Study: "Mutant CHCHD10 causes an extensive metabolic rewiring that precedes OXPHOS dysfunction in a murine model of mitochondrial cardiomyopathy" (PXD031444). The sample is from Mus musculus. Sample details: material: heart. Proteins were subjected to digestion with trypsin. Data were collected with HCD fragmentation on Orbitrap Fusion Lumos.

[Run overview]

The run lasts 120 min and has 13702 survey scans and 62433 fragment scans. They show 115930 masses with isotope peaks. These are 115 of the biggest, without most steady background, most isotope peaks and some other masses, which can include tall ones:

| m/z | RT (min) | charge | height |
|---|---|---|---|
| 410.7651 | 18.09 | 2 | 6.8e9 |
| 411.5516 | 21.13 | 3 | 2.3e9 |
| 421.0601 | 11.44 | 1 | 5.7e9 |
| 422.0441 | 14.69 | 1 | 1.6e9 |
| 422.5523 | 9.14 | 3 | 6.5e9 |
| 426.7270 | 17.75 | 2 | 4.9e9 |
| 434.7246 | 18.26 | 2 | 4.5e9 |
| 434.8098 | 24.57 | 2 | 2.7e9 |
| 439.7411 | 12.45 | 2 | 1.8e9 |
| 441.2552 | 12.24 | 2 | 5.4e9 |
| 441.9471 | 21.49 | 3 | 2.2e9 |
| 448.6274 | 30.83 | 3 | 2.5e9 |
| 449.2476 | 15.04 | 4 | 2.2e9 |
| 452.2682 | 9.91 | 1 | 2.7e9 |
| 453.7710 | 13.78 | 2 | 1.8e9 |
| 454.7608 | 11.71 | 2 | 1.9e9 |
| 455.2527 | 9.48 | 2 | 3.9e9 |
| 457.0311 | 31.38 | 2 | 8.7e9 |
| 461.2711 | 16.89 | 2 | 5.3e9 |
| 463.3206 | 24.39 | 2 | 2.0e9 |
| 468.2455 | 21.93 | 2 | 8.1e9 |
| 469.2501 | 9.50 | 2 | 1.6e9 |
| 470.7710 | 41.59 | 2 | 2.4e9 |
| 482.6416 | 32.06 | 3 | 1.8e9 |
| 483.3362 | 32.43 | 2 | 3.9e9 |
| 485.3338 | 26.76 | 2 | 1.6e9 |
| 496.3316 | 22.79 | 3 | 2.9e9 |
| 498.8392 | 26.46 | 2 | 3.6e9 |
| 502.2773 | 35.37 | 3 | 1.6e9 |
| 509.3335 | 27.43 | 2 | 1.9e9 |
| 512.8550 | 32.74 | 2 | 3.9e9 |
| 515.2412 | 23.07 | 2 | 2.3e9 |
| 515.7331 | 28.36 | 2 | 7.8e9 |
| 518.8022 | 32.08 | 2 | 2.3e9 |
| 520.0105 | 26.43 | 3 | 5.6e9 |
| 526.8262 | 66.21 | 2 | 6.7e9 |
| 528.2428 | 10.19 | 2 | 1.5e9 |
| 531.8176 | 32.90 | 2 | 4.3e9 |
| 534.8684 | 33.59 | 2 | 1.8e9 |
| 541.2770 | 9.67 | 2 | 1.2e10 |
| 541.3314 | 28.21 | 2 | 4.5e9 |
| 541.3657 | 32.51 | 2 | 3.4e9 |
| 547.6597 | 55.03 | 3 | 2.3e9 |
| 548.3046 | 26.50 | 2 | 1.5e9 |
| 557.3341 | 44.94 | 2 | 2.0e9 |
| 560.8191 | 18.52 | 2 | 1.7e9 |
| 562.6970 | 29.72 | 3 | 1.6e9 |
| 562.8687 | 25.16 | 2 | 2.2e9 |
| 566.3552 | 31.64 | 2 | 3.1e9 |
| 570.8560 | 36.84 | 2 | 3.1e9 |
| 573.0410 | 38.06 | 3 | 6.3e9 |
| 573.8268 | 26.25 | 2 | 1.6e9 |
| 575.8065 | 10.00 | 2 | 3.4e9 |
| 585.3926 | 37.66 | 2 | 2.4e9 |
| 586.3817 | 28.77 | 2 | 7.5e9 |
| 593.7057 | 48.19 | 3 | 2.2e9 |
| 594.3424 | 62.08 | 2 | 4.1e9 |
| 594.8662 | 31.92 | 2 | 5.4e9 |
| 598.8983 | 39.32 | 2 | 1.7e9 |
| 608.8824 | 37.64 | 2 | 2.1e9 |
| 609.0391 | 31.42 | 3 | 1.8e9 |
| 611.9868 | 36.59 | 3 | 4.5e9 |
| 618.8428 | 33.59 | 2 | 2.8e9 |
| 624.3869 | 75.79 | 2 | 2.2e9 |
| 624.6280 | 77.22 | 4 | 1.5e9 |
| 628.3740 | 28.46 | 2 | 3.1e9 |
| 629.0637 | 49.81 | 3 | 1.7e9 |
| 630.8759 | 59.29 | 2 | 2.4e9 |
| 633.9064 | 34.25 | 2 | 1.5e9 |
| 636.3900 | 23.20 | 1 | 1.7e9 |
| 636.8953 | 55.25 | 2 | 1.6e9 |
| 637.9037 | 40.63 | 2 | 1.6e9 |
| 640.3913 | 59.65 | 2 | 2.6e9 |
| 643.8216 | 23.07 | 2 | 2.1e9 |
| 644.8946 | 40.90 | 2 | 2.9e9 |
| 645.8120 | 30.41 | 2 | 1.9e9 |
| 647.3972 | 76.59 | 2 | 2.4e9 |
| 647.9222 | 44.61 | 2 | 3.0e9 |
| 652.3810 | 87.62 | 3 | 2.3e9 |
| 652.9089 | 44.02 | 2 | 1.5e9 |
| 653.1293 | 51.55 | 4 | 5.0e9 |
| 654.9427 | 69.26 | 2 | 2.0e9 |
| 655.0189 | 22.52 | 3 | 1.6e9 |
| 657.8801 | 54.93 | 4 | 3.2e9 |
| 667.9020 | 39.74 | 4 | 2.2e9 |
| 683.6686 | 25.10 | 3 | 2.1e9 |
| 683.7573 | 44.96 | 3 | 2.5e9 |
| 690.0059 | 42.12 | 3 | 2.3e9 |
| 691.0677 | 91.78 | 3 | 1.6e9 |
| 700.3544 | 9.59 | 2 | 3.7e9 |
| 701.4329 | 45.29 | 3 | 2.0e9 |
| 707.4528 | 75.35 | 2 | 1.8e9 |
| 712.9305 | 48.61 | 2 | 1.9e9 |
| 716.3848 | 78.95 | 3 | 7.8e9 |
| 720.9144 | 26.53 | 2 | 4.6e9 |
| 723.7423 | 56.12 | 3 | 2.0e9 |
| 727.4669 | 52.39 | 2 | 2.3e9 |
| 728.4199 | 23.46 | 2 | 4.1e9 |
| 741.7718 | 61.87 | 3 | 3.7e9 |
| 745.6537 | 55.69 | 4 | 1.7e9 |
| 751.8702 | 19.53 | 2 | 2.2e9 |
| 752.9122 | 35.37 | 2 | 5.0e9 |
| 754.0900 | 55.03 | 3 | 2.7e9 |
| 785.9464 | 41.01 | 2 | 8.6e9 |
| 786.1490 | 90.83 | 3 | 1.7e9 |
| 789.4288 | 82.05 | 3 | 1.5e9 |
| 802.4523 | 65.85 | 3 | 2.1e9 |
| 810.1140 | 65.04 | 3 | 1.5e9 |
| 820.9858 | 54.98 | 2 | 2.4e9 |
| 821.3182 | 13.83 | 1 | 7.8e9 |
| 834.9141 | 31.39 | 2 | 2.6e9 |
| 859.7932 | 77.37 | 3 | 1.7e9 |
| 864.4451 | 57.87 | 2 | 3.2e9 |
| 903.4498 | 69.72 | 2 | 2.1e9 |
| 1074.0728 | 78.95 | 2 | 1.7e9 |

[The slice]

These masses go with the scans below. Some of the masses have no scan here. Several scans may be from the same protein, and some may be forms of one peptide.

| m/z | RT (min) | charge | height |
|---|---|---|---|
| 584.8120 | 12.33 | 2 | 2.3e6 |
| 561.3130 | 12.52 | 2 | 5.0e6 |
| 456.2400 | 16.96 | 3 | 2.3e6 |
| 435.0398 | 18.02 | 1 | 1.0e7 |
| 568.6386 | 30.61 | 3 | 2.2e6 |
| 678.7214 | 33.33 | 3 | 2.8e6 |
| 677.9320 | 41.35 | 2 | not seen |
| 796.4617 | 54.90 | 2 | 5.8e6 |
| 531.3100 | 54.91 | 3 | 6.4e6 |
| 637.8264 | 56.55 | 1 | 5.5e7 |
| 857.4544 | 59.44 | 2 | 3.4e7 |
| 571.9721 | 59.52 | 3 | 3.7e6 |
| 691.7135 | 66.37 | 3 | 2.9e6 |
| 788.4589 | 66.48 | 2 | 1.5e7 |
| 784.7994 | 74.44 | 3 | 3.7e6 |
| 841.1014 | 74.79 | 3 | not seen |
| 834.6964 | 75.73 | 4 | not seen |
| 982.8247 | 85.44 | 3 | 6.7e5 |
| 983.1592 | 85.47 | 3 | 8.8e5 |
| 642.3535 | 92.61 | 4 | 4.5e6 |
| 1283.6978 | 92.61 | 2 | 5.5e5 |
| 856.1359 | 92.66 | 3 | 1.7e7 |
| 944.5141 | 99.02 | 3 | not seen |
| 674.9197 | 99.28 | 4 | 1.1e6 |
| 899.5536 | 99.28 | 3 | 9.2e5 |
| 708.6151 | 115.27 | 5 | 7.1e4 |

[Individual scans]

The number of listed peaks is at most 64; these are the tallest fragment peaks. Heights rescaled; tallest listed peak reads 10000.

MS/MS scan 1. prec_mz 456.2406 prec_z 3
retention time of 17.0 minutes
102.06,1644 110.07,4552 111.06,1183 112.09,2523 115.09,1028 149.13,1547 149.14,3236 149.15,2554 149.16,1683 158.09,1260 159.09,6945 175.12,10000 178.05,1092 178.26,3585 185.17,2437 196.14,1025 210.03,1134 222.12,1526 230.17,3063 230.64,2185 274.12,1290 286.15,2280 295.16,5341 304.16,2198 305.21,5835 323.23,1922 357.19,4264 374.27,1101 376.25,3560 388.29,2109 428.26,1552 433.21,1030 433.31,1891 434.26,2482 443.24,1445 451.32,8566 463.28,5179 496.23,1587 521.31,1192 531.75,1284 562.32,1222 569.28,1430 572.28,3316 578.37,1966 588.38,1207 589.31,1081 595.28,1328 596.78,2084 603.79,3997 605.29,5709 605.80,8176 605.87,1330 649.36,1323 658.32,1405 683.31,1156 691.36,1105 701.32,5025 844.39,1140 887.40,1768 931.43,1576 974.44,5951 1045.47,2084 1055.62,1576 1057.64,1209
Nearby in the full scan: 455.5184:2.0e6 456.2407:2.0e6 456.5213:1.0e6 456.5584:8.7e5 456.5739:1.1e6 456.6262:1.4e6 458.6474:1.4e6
Peptide candidates: {"[+304.2071]-ASWEERER": "secure"}
Peak identities: 102.06: imm(E) | 112.09: imm(R-NH3) | 158.09: y1-NH3 | 159.09: imm(W) | 175.12: y1 | 222.12: y3-NH3^2 | 230.64: y3^2 | 286.15: y2-H2O | 295.16: y4^2 | 304.16: y2 | 305.21: whole tag | 376.25: b1 | 443.24: y3-NH3 | 463.28: b2 | 496.23: y7^2 | 572.28: y4-NH3 | 589.31: y4 | 649.36: b3 | 701.32: y5-NH3 | 887.40: y6-NH3 | 974.44: y7-NH3

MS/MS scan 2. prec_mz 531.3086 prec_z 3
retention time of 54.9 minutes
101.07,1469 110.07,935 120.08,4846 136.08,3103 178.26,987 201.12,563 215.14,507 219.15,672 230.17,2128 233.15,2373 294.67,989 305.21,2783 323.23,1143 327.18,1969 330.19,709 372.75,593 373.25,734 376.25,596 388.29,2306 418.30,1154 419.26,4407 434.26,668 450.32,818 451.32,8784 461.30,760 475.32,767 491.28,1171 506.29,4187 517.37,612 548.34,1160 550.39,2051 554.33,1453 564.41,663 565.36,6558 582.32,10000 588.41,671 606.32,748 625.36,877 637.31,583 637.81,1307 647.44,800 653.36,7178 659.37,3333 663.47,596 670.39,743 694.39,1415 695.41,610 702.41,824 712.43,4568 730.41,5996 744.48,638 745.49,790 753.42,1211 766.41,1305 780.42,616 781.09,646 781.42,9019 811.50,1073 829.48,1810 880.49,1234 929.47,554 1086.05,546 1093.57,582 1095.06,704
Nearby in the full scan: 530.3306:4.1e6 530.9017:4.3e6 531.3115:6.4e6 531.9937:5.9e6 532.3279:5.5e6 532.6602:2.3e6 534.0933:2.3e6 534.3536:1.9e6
Peptide candidates: {"[+304.2071]-NYAQVFNK[+304.2071]": "secure"}
Peak identities: 101.07: imm(Q) | 120.08: imm(F) | 136.08: imm(Y) | 305.21: whole tag | 419.26: b1 | 451.32: y1 | 548.34: y2-NH3 | 554.33: a2 | 565.36: y2 | 582.32: b2 | 625.36: a3 | 653.36: b3 | 695.41: y3-NH3 | 712.43: y3 | 753.42: a4 | 781.42: b4 | 811.50: y4 | 880.49: b5

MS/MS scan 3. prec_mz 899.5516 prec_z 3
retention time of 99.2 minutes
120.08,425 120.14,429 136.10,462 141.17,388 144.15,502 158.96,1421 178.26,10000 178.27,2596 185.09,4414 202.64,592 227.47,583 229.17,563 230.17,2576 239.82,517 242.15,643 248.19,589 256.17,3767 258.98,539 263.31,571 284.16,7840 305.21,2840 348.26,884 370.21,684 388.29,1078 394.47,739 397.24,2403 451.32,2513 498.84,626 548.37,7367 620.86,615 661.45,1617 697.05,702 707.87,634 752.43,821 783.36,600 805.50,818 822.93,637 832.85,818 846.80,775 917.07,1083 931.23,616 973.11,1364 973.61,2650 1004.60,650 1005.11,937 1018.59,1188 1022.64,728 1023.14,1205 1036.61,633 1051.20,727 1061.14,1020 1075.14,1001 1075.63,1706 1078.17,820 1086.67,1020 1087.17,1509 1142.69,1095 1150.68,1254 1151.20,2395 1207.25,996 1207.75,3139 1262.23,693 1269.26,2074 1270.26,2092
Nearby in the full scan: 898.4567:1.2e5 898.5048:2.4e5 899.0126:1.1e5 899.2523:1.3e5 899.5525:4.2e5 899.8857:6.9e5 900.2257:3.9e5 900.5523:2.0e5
Peptide candidates: {"[+42.0106]-AAVLQQVLERPELNK[+304.2071]LPK[+304.2071]": "secure"}
Peak identities: 185.09: b2 | 256.17: a3 | 284.16: b3 | 305.21: whole tag | 370.21: internal LQQ | 397.24: b4 | 451.32: y1 | 548.37: y2 | 661.45: y3 | 752.43: b7 | 973.11: y11^2 | 973.61: y11^2 isotope | 1018.59: b15^2 | 1022.64: y12^2 | 1023.14: y12^2 isotope | 1075.14: b16^2 | 1078.17: y13-NH3^2 | 1086.67: y13^2 | 1087.17: y13^2 isotope | 1207.25: y15^2

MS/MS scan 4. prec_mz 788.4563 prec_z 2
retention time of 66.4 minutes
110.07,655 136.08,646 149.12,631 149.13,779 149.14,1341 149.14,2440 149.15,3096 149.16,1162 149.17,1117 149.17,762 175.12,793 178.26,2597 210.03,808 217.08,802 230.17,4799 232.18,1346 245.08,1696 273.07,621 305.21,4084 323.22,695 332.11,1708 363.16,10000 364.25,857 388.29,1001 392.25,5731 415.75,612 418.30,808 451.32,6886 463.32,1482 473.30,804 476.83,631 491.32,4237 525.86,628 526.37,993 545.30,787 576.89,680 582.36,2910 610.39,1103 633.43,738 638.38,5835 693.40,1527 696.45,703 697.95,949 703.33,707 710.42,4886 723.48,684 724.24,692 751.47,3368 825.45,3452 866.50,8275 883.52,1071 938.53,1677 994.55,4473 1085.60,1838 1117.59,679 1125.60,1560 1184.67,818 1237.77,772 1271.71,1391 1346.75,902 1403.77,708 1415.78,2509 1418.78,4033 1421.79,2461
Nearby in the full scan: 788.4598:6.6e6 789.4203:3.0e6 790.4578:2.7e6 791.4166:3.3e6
Peptide candidates: {"[+304.2071]-SVFLDQMK[+304.2071]": "secure"}
Peak identities: 305.21: whole tag | 364.25: a1 | 392.25: b1 | 451.32: y1 | 463.32: a2 | 473.30: b2-H2O | 491.32: b2 | 582.36: y2 | 610.39: a3 | 638.38: b3 | 693.40: y3-NH3 | 710.42: y3 | 723.48: a4 | 751.47: b4 | 825.45: y4 | 866.50: b5 | 938.53: y5 | 994.55: b6 | 1085.60: y6 | 1125.60: b7 | 1184.67: y7

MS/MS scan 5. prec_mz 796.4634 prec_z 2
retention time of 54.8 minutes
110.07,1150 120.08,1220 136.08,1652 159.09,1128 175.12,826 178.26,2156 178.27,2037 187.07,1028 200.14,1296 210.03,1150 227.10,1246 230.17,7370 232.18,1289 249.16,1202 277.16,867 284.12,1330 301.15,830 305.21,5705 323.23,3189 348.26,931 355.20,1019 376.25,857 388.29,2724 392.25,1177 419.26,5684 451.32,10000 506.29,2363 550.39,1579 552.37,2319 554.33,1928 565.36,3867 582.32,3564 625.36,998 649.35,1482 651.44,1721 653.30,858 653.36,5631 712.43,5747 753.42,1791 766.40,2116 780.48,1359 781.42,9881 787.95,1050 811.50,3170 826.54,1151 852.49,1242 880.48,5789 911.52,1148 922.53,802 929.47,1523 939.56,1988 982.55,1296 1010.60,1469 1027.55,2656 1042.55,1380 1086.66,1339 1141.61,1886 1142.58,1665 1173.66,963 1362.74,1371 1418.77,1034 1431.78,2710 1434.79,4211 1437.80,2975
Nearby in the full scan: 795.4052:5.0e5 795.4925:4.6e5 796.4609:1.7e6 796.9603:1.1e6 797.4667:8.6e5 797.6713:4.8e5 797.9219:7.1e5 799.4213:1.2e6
The same neutral mass as scan 2, in a different charge state and at about the same time. The peaks in common include scan 2's b2, b3, b4, b5, y1, y2, y3 and y4.
Peptide candidates: {"[+304.2071]-NYAQVFNK[+304.2071]": "secure"}
Peak identities: 120.08: imm(F) | 136.08: imm(Y) | 305.21: whole tag | 419.26: b1 | 451.32: y1 | 554.33: a2 | 565.36: y2 | 582.32: b2 | 625.36: a3 | 653.36: b3 | 712.43: y3 | 753.42: a4 | 781.42: b4 | 787.95: parent-NH3^2 | 811.50: y4 | 852.49: a5 | 880.48: b5 | 922.53: y5-NH3 | 939.56: y5 | 1010.60: y6 | 1027.55: b6 | 1141.61: b7 | 1173.66: y7

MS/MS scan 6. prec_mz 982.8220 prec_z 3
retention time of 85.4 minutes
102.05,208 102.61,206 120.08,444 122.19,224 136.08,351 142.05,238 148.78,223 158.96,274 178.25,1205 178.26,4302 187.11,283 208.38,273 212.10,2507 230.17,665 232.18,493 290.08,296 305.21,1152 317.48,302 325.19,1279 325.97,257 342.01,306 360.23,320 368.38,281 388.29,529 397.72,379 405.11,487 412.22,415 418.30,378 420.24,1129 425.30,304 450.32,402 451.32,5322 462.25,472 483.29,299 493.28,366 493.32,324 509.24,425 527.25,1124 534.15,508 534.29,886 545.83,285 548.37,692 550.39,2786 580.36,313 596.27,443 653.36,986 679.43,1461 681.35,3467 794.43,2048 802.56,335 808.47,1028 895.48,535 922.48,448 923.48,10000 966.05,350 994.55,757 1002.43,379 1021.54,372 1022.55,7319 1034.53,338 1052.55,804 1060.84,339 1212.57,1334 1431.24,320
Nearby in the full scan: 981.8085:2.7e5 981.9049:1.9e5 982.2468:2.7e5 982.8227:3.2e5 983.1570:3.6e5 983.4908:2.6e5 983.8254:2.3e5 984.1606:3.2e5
Peptide candidates: {"[+304.2071]-DNFLEVPNLSDSVC[+57.0215]EDEEVK[+304.2071]": "secure"}
Peak identities: 102.05: imm(E) | 120.08: imm(F) | 187.11: internal SV | 212.10: internal PN | 290.08: internal C[+57.0215]E | 305.21: whole tag | 325.19: internal PNL | 405.11: internal C[+57.0215]ED | 412.22: internal PNLS | 420.24: b1 | 451.32: y1 | 527.25: internal PNLSD | 534.15: internal C[+57.0215]EDE | 534.29: b2 | 550.39: y2 | 653.36: a3 | 679.43: y3 | 681.35: b3 | 794.43: b4 | 808.47: y4 | 895.48: a5 | 923.48: b5 | 994.55: a6 | 1022.55: b6 | 1034.53: y6-H2O | 1052.55: y6 | 1212.57: y7

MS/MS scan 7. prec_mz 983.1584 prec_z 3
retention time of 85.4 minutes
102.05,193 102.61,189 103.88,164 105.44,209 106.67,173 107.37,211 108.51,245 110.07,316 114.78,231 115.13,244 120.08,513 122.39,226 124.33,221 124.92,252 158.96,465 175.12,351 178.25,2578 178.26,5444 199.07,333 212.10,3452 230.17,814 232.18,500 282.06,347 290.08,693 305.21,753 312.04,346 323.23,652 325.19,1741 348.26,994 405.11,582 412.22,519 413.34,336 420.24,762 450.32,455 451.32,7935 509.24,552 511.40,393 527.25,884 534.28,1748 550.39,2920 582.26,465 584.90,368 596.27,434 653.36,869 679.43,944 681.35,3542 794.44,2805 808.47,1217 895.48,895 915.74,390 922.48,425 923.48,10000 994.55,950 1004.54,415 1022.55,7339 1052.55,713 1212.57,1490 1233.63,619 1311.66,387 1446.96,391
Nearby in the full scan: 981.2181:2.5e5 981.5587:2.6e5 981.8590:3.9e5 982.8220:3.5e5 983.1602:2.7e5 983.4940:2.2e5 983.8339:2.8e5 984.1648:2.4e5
Peptide candidates: {"[+304.2071]-DNFLEVPNLSDSVC[+57.0215]EDEEVK[+304.2071] as its M+1 isotope": "secure"}
Peak identities: 102.05: imm(E) | 120.08: imm(F) | 212.10: internal PN | 290.08: internal C[+57.0215]E | 305.21: whole tag | 325.19: internal PNL | 405.11: internal C[+57.0215]ED | 412.22: internal PNLS | 420.24: b1 | 451.32: y1 | 527.25: internal PNLSD | 534.28: b2 | 550.39: y2 | 653.36: a3 | 679.43: y3 | 681.35: b3 | 794.44: b4 | 808.47: y4 | 895.48: a5 | 923.48: b5 | 994.55: a6 | 1004.54: b6-H2O | 1022.55: b6 | 1052.55: y6 | 1212.57: y7 | 1233.63: b8 | 1311.66: y8

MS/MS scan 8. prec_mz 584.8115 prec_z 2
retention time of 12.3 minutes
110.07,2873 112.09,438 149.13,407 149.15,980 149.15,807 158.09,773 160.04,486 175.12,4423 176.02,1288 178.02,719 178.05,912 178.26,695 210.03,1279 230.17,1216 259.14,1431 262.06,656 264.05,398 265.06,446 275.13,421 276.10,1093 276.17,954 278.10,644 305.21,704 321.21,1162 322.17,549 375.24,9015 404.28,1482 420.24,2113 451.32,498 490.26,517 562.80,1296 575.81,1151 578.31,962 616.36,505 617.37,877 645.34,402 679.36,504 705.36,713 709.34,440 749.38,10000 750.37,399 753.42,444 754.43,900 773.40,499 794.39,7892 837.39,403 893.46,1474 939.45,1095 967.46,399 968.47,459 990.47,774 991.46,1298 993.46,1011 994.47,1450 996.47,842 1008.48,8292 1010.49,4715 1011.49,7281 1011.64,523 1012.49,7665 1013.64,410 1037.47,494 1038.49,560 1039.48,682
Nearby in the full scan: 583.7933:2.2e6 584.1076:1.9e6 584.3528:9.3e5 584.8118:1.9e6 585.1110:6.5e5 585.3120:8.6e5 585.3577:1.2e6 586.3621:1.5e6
Peptide candidates: {"[+304.2071]-DGTTDVTR": "secure"}
Peak identities: 112.09: imm(R-NH3) | 158.09: y1-NH3 | 175.12: y1 | 259.14: y2-NH3 | 276.17: y2 | 305.21: whole tag | 375.24: y3 | 420.24: b1 | 490.26: y4 | 575.81: parent-H2O^2 | 578.31: b3 | 679.36: b4 | 749.38: y7 | 794.39: b5 | 893.46: b6

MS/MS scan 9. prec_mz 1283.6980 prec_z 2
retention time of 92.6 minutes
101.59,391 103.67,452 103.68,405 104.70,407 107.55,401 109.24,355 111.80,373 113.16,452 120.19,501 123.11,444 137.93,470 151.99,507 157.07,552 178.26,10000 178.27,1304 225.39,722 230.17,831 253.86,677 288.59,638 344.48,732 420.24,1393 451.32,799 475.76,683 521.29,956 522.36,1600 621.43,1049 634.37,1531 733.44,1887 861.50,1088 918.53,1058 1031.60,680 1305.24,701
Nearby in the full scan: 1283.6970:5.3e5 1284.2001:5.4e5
Peptide candidates: {"[+304.2071]-DTLVQGLNEAGDDLEAVAK[+304.2071]": "secure"}
Peak identities: 420.24: b1 | 451.32: y1 | 521.29: b2 | 522.36: y2 | 621.43: y3 | 634.37: b3 | 733.44: b4 | 861.50: b5 | 918.53: b6 | 1031.60: b7

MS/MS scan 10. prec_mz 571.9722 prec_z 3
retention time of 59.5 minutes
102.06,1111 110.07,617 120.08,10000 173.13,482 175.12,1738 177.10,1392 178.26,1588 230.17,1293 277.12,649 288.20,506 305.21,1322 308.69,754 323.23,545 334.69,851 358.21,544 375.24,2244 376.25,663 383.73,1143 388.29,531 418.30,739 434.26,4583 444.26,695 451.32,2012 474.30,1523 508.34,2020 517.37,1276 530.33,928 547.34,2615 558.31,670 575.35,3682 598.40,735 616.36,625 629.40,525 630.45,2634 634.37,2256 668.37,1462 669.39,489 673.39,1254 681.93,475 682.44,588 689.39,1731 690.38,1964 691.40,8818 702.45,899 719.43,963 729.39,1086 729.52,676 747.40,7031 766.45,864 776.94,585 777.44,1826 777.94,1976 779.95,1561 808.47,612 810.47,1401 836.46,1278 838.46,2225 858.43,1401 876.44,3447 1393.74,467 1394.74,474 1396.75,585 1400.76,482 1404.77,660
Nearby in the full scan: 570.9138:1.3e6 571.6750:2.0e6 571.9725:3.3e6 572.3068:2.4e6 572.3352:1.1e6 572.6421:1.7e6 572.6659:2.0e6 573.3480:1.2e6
Peptide candidates: {"[+304.2071]-EISGFEGDTVSLR": "secure"}
Peak identities: 102.06: imm(E) | 120.08: imm(F) | 175.12: y1 | 277.12: internal FE | 288.20: y2 | 305.21: whole tag | 358.21: y3-NH3 | 375.24: y3 | 434.26: b1 | 474.30: y4 | 547.34: b2 | 575.35: y5 | 616.36: b3-H2O | 634.37: b3 | 673.39: b4-H2O | 690.38: y6 | 691.40: b4 | 729.39: y7-H2O | 747.40: y7 | 810.47: a5 | 838.46: b5 | 858.43: y8-H2O | 876.44: y8

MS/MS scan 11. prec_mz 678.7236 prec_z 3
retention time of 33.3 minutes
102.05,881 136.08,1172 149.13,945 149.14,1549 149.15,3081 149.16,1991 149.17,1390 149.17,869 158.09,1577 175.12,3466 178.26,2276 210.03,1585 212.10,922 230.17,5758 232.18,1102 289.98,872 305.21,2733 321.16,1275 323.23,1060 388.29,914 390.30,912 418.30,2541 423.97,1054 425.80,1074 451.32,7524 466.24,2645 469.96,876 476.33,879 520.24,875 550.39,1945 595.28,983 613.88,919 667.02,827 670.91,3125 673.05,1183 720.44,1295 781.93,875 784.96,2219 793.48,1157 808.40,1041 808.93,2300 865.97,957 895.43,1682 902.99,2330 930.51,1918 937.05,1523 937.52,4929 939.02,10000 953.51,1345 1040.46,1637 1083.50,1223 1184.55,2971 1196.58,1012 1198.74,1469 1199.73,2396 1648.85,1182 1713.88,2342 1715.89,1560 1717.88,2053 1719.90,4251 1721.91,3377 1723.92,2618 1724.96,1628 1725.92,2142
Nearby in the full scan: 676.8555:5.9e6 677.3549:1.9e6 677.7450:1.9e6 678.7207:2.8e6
Peptide candidates: {"[+304.2071]-LK[+304.2071]TSTSNVEQYR": "secure"}
Peak identities: 102.05: imm(E) | 136.08: imm(Y) | 158.09: y1-NH3 | 175.12: y1 | 305.21: whole tag | 321.16: y2-NH3 | 390.30: a1 | 418.30: b1 | 425.80: b2^2 | 466.24: y3 | 476.33: b3^2 | 520.24: internal VEQY | 595.28: y4 | 613.88: b6^2 | 670.91: b7^2 | 673.05: parent-NH3^3 | 720.44: b8^2 | 784.96: b9^2 | 808.40: y6 | 808.93: y11^2 | 895.43: y7 | 1083.50: y9 | 1184.55: y10

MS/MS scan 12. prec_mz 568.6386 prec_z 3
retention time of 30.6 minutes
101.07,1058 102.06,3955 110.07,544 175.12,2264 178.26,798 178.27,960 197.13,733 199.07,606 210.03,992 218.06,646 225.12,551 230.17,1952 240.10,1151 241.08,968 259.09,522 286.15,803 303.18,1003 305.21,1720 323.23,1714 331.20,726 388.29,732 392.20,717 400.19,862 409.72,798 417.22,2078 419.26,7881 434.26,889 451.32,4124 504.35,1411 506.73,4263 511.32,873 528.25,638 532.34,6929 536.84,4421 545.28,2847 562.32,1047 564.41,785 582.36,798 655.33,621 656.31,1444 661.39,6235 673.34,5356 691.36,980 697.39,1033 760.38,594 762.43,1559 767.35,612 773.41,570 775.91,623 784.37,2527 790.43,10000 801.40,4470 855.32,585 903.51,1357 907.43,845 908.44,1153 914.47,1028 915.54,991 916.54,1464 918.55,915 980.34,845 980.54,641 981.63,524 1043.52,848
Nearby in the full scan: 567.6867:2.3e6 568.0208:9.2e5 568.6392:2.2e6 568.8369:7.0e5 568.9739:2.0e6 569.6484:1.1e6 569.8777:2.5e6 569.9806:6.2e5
Peptide candidates: {"[+304.2071]-NIEELQQQNQR": "secure"}
Peak identities: 101.07: imm(Q) | 102.06: imm(E) | 175.12: y1 | 241.08: internal EE-H2O | 259.09: internal EE | 286.15: y2-NH3 | 303.18: y2 | 305.21: whole tag | 400.19: y3-NH3 | 417.22: y3 | 419.26: b1 | 504.35: a2 | 528.25: y4-NH3 | 532.34: b2 | 545.28: y4 | 656.31: y5-NH3 | 661.39: b3 | 673.34: y5 | 762.43: a4 | 784.37: y6-NH3 | 790.43: b4 | 801.40: y6 | 903.51: b5 | 1043.52: y8

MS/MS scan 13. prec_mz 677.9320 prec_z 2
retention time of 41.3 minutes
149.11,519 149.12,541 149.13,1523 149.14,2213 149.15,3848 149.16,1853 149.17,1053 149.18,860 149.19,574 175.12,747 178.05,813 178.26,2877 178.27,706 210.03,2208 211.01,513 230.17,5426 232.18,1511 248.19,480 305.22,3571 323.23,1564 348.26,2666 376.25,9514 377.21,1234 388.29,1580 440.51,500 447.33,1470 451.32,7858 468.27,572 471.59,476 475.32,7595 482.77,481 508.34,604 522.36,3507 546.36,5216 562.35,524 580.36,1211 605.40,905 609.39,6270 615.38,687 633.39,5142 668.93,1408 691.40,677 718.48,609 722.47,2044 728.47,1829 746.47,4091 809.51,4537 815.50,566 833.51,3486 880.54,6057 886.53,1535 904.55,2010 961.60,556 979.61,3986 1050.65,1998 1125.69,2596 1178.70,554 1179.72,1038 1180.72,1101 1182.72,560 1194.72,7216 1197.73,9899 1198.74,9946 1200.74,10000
Peptide candidates: {"[+304.2071]-AVASLSAK[+304.2071]": "secure"}
Peak identities: 305.22: whole tag | 348.26: a1 | 376.25: b1 | 447.33: a2 | 451.32: y1 | 475.32: b2 | 522.36: y2 | 546.36: b3 | 605.40: a4 | 609.39: y3 | 615.38: b4-H2O | 633.39: b4 | 668.93: parent-H2O^2 | 718.48: a5 | 722.47: y4 | 728.47: b5-H2O | 746.47: b5 | 809.51: y5 | 815.50: b6-H2O | 833.51: b6 | 880.54: y6 | 886.53: b7-H2O | 904.55: b7 | 961.60: y7-H2O | 979.61: y7

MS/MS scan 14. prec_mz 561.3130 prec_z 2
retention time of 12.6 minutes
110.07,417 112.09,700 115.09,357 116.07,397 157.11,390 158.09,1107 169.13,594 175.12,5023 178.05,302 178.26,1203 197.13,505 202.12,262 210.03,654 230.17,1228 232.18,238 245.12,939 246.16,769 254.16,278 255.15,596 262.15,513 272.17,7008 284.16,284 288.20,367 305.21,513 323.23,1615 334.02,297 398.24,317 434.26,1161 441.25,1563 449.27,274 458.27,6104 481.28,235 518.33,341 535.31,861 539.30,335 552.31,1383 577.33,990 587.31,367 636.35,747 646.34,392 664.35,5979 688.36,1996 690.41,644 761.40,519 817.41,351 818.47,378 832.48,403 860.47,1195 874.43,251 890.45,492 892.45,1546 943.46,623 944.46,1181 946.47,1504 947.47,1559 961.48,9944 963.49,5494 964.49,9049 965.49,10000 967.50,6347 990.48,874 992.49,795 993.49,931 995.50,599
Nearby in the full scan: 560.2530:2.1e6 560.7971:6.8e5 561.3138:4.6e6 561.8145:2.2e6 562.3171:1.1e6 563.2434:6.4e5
Peptide candidates: {"[+304.2071]-ETEPVSR": "secure"}
Peak identities: 112.09: imm(R-NH3) | 157.11: y1-H2O | 158.09: y1-NH3 | 175.12: y1 | 245.12: y2-NH3 | 262.15: y2 | 284.16: internal PVS | 305.21: whole tag | 434.26: b1 | 441.25: y4-NH3 | 458.27: y4 | 535.31: b2 | 552.31: parent-H2O^2 | 587.31: y5 | 636.35: a3 | 646.34: b3-H2O | 664.35: b3 | 688.36: y6 | 761.40: b4 | 832.48: a5 | 860.47: b5

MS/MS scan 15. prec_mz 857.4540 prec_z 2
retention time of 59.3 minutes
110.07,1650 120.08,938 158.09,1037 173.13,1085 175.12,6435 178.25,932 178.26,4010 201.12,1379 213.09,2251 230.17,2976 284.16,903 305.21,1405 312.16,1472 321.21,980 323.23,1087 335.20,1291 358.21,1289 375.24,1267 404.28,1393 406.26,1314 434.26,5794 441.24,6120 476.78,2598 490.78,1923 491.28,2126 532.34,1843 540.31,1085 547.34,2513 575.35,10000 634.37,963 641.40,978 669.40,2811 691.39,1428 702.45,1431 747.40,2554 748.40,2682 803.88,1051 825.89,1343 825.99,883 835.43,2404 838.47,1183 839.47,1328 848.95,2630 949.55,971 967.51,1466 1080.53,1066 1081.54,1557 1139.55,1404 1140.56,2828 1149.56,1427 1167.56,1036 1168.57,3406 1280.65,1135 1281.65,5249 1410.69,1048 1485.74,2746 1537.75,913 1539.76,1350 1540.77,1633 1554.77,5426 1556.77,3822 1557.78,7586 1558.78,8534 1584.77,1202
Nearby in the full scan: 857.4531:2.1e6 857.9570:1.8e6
Same neutral mass as scan 10, at another charge and at about the same time. Recurring here: scan 10's b2, b3, b4, b5, y1, y3, y5 and y7.
Peptide candidates: {"[+304.2071]-EISGFEGDTVSLR": "secure"}
Peak identities: 120.08: imm(F) | 158.09: y1-NH3 | 175.12: y1 | 305.21: whole tag | 358.21: y3-NH3 | 375.24: y3 | 406.26: a1 | 434.26: b1 | 547.34: b2 | 575.35: y5 | 634.37: b3 | 691.39: b4 | 747.40: y7 | 838.47: b5 | 967.51: b6 | 1080.53: y10 | 1139.55: b8 | 1149.56: y11-H2O | 1167.56: y11 | 1280.65: y12

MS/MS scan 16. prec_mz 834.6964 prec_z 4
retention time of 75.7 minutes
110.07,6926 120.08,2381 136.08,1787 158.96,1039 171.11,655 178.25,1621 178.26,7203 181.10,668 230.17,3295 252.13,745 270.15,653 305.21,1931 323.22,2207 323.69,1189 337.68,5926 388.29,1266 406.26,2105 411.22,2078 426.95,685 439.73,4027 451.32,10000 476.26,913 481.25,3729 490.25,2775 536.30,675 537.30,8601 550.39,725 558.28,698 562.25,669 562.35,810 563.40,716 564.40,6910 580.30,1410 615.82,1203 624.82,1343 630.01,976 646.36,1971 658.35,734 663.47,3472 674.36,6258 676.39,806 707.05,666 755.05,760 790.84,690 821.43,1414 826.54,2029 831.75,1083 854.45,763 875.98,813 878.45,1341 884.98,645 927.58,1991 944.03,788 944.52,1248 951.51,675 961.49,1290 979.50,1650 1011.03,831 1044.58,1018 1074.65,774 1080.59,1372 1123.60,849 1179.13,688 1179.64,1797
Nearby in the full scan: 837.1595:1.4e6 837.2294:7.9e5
Peptide candidates: {"[+304.2071]-TMHFGTPTAYEK[+304.2071]EC[+57.0215]FTYVLK[+304.2071]": "secure"}
Peak identities: 110.07: imm(H) | 120.08: imm(F) | 136.08: imm(Y) | 252.13: internal PTA-H2O | 270.15: internal PTA | 305.21: whole tag | 337.68: b3^2 | 406.26: b1 | 411.22: b4^2 | 439.73: b5^2 | 451.32: y1 | 481.25: b6-H2O^2 | 490.25: b6^2 | 537.30: b2 | 562.25: internal PTAYE | 562.35: internal EK[+304.2071] | 564.40: y2 | 580.30: b8-H2O^2 | 615.82: b9-H2O^2 | 624.82: b9^2 | 646.36: a3 | 658.35: b12^3 | 663.47: y3 | 674.36: b3 | 821.43: b4 | 826.54: y4 | 854.45: internal YEK[+304.2071]E | 878.45: b5 | 927.58: y5 | 951.51: a6 | 961.49: b6-H2O | 979.50: b6 | 1044.58: y11^2 | 1074.65: y6 | 1179.13: y14^2 | 1179.64: y14^2 isotope

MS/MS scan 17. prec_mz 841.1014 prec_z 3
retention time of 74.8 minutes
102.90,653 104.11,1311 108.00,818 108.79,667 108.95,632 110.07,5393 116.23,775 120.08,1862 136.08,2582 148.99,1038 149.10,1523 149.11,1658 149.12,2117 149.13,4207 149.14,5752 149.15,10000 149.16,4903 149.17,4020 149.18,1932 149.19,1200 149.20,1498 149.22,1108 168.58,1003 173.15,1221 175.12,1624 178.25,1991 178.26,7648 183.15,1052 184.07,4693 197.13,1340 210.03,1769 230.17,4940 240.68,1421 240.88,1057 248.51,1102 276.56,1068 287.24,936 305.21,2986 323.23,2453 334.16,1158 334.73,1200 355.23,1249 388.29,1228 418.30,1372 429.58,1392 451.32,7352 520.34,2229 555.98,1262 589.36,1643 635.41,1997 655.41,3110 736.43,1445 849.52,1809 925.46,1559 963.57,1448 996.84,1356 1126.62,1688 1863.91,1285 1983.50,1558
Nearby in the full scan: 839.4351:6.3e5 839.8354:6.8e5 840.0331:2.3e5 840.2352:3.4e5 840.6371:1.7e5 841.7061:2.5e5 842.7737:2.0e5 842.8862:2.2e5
Peptide candidates: {"[+304.2071]-IGNFLNYGSHTGDADGFK[+304.2071]": "favoured"}
Peak identities: 110.07: imm(H) | 120.08: imm(F) | 136.08: imm(Y) | 305.21: whole tag | 418.30: b1 | 451.32: y1 | 589.36: b3 | 655.41: y3 | 736.43: b4 | 849.52: b5 | 963.57: b6 | 1126.62: b7

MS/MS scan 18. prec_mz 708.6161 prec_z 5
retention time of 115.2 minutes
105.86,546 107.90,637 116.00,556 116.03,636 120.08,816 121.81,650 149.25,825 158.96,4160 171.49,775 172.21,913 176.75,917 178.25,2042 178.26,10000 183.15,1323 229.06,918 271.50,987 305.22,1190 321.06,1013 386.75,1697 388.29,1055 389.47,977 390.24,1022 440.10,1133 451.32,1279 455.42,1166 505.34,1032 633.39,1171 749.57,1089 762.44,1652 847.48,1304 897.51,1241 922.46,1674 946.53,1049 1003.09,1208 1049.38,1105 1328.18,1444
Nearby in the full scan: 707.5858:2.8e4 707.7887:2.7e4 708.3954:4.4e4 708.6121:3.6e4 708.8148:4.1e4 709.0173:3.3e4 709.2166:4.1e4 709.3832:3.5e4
Peptide candidates: {"[+304.2071]-LSQEC[+57.0215]PIK[+304.2071]EVVLYVK[+304.2071]EEMK[+304.2071]": "probable"}
Peak identities: 305.22: whole tag | 451.32: y1 | 505.34: b2 | 633.39: b3 | 762.44: b4 | 847.48: b9^2 | 922.46: b5 | 946.53: b11^2 | 1003.09: b12^2

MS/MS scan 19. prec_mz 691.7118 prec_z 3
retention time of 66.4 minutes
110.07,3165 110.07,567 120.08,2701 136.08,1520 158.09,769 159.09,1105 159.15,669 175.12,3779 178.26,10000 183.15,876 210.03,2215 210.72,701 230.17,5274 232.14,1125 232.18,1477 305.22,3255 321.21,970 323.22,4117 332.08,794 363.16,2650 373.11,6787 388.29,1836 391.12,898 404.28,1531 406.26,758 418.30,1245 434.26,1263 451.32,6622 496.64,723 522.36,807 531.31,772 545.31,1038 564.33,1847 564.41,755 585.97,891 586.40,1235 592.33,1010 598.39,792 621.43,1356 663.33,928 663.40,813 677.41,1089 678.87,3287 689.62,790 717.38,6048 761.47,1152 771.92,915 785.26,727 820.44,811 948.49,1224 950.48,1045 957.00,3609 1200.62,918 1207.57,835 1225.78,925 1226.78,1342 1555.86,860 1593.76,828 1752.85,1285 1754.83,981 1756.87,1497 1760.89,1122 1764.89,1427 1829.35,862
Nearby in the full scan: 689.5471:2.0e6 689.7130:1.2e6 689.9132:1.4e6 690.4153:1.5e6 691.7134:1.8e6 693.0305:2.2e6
Peptide candidates: {"[+304.2071]-EK[+304.2071]FNNDWWIGR": "probable"}
Peak identities: 120.08: imm(F) | 158.09: y1-NH3 | 159.09: imm(W) | 175.12: y1 | 232.14: y2 | 305.22: whole tag | 406.26: a1 | 434.26: b1 | 531.31: y4 | 564.33: b4^2 | 678.87: b6^2 | 717.38: y5 | 771.92: b7^2 | 820.44: y10^2 | 1207.57: y9

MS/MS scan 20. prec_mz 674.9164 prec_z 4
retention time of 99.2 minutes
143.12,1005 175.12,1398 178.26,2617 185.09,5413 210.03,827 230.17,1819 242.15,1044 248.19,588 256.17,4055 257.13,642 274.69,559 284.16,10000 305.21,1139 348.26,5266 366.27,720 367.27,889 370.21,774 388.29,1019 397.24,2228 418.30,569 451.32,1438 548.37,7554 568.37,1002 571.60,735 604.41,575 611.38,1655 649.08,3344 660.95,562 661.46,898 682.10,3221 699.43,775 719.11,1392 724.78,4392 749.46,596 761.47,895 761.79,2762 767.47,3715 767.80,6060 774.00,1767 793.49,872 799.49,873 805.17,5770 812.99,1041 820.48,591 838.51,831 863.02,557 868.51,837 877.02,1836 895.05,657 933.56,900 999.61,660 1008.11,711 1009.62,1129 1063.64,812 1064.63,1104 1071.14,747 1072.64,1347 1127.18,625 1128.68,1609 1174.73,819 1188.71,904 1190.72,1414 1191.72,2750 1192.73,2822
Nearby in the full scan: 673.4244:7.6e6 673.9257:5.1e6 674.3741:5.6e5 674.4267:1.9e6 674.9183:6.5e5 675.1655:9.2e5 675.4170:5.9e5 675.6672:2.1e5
Same neutral mass as scan 3, at another charge and at about the same time. Shared peaks include scan 3's b2, b3, b4, y1, y2 and y3.
Peptide candidates: {"[+42.0106]-AAVLQQVLERPELNK[+304.2071]LPK[+304.2071]": "secure"}
Peak identities: 185.09: b2 | 242.15: internal LQ | 256.17: a3 | 257.13: internal QQ | 274.69: y2^2 | 284.16: b3 | 305.21: whole tag | 370.21: internal LQQ | 397.24: b4 | 451.32: y1 | 548.37: y2 | 568.37: y9^3 | 604.41: y5^2 | 611.38: y10^3 | 649.08: y11^3 | 660.95: y6^2 | 661.46: y3 | 682.10: y12^3 | 724.78: y13^3 | 767.47: y14^3 | 767.80: y14^3 isotope | 774.00: y8^2 | 805.17: y15^3

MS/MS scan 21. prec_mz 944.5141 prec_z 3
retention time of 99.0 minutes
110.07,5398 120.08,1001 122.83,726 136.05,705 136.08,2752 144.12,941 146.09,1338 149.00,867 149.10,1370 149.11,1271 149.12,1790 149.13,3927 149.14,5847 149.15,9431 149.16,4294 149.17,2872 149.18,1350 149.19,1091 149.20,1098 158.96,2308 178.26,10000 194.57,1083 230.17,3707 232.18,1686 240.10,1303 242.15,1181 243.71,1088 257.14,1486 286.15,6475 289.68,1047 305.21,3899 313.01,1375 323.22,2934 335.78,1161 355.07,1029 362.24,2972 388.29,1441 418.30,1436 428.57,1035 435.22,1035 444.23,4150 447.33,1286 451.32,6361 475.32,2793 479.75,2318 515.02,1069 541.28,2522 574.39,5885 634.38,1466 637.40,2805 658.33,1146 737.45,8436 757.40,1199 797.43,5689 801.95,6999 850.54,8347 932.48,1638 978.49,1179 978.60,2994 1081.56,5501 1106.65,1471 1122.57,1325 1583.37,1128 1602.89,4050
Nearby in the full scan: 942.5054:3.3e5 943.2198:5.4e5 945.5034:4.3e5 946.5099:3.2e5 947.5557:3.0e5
Peptide candidates: {"[+304.2071]-GLVYIQQTDDSLIHFC[+57.0215]WK[+304.2071]": "probable"}
Peak identities: 110.07: imm(H) | 120.08: imm(F) | 136.08: imm(Y) | 305.21: whole tag | 362.24: b1 | 447.33: a2 | 451.32: y1 | 475.32: b2 | 541.28: y5^2 | 574.39: b3 | 637.40: y2 | 737.45: b4 | 797.43: y3 | 850.54: b5 | 978.60: b6 | 1081.56: y5 | 1106.65: b7

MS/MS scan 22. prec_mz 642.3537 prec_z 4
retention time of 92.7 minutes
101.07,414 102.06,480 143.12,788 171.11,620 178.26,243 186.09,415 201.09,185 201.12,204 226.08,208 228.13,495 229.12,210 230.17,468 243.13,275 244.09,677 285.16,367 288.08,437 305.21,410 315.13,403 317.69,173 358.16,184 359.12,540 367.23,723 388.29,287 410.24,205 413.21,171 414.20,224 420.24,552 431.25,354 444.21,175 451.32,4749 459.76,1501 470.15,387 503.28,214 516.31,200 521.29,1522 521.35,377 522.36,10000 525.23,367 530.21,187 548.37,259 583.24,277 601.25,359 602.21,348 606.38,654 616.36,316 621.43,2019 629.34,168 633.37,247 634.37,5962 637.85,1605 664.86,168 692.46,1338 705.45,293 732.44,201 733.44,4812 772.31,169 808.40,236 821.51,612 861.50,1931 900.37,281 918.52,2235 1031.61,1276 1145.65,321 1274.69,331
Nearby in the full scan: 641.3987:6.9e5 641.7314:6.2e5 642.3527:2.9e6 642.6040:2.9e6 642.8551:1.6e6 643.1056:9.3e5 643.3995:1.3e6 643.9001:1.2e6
The same neutral mass as scan 9, at another charge and at about the same time. The peaks in common include that scan's b3, b4, b5, b6, b7, y1, y2 and y3.
Peptide candidates: {"[+304.2071]-DTLVQGLNEAGDDLEAVAK[+304.2071]": "secure"}
Peak identities: 101.07: imm(Q) | 102.06: imm(E) | 143.12: internal GL-CO | 171.11: internal GL | 186.09: internal QG | 201.09: internal EA | 201.12: internal DL-CO | 226.08: internal NE-H2O | 228.13: internal VQ | 229.12: internal DL | 243.13: internal LE | 244.09: internal NE | 285.16: internal VQG | 288.08: internal GDD | 305.21: whole tag | 315.13: internal NEA | 358.16: internal DLE | 359.12: internal AGDD | 413.21: internal QGLN | 414.20: internal GLNE | 420.24: b1 | 451.32: y1 | 503.28: b2-H2O | 516.31: y7-H2O^2 | 521.29: b2 | 522.36: y2 | 606.38: a3 | 616.36: b3-H2O | 621.43: y3 | 634.37: b3 | 637.85: parent-H2O^4 | 692.46: y4 | 705.45: a4 | 733.44: b4 | 821.51: y5 | 861.50: b5 | 918.52: b6 | 1031.61: b7 | 1145.65: b8 | 1274.69: b9

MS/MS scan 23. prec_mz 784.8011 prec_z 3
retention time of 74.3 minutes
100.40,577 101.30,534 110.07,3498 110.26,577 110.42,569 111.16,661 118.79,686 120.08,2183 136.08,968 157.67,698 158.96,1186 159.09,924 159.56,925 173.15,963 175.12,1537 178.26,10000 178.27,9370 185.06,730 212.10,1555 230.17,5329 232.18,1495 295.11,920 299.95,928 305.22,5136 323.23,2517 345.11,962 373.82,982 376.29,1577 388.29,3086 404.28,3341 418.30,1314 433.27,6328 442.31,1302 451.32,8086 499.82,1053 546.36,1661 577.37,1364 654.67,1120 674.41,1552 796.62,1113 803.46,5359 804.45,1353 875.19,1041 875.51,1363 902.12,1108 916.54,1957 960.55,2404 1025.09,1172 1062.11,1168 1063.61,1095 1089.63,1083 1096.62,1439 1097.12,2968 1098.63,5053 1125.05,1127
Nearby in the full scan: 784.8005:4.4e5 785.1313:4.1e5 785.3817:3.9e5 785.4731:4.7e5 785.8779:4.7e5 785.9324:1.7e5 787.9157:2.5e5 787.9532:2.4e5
Peptide candidates: {"[+304.2071]-QLQEIFENYK[+304.2071]K[+304.2071]": "secure"}
Peak identities: 120.08: imm(F) | 136.08: imm(Y) | 305.22: whole tag | 433.27: b1 | 442.31: y2^2 | 451.32: y1 | 546.36: b2 | 674.41: b3 | 803.46: b4 | 916.54: b5 | 960.55: y10^2 | 1063.61: b6

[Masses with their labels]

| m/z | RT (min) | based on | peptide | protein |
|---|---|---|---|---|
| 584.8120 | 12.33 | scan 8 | [+304.2071]-DGTTDVTR | Xpnpep1 |
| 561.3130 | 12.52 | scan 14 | [+304.2071]-ETEPVSR | Xpnpep1 |
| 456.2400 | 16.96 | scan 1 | [+304.2071]-ASWEERER | Tpr |
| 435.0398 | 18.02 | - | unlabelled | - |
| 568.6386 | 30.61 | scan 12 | [+304.2071]-NIEELQQQNQR | Tpr |
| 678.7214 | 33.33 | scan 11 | [+304.2071]-LK[+304.2071]TSTSNVEQYR | Tpr |
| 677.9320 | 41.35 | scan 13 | [+304.2071]-AVASLSAK[+304.2071] | Tpr |
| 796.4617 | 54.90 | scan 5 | [+304.2071]-NYAQVFNK[+304.2071] | Bzw2 |
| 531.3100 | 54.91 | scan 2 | [+304.2071]-NYAQVFNK[+304.2071] | Bzw2 |
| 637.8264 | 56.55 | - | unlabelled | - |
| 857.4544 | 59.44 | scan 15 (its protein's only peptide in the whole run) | [+304.2071]-EISGFEGDTVSLR | Cd300lg (rests on one peptide) |
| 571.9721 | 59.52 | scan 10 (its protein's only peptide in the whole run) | [+304.2071]-EISGFEGDTVSLR | Cd300lg (rests on one peptide) |
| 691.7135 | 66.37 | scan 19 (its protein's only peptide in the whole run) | [+304.2071]-EK[+304.2071]FNNDWWIGR | Cacnb2 (rests on one peptide) |
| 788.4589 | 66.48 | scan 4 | [+304.2071]-SVFLDQMK[+304.2071] | Bzw2 |
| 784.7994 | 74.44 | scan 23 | [+304.2071]-QLQEIFENYK[+304.2071]K[+304.2071] | Tpr |
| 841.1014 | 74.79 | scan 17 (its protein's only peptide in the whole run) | [+304.2071]-IGNFLNYGSHTGDADGFK[+304.2071] (uncertain) | Inf2, if the peptide is right (rests on one peptide) |
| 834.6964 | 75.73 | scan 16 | [+304.2071]-TMHFGTPTAYEK[+304.2071]EC[+57.0215]FTYVLK[+304.2071] | Xpnpep1 |
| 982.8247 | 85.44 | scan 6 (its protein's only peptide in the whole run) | [+304.2071]-DNFLEVPNLSDSVC[+57.0215]EDEEVK[+304.2071] | Ppp1r3a (rests on one peptide) |
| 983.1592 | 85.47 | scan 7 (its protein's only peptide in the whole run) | [+304.2071]-DNFLEVPNLSDSVC[+57.0215]EDEEVK[+304.2071] as its M+1 isotope | Ppp1r3a (rests on one peptide) |
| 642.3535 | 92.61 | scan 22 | [+304.2071]-DTLVQGLNEAGDDLEAVAK[+304.2071] | Bzw2 |
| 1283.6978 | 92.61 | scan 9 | [+304.2071]-DTLVQGLNEAGDDLEAVAK[+304.2071] | Bzw2 |
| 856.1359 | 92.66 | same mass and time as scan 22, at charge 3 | [+304.2071]-DTLVQGLNEAGDDLEAVAK[+304.2071] | Bzw2 |
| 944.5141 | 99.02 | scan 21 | [+304.2071]-GLVYIQQTDDSLIHFC[+57.0215]WK[+304.2071] | Adrm1 |
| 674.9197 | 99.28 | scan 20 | [+42.0106]-AAVLQQVLERPELNK[+304.2071]LPK[+304.2071] | Tpr |
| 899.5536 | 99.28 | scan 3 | [+42.0106]-AAVLQQVLERPELNK[+304.2071]LPK[+304.2071] | Tpr |
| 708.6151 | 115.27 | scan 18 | [+304.2071]-LSQEC[+57.0215]PIK[+304.2071]EVVLYVK[+304.2071]EEMK[+304.2071] | Bzw2 |

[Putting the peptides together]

- Scans 1, 3, 11, 12, 13, 20 and 23: 6 peptides of Nucleoprotein TPR (Tpr, F6ZDS4). These scans cover residues 76-93, 524-531, 616-626, 748-758, 1029-1040 and 1203-1210 of its 2431 residues.
- Scans 2, 4, 5, 9, 18 and 22: 4 peptides of eIF5-mimic protein 1 (Bzw2, Q91VK1). These scans cover residues 32-50, 110-117, 266-284 and 392-399 of its 419 residues.
- Scans 8, 14 and 16: 3 peptides of Xaa-Pro aminopeptidase 1 (Xpnpep1, Q6P1B1). These scans cover residues 422-449 and 615-621 of its 623 residues.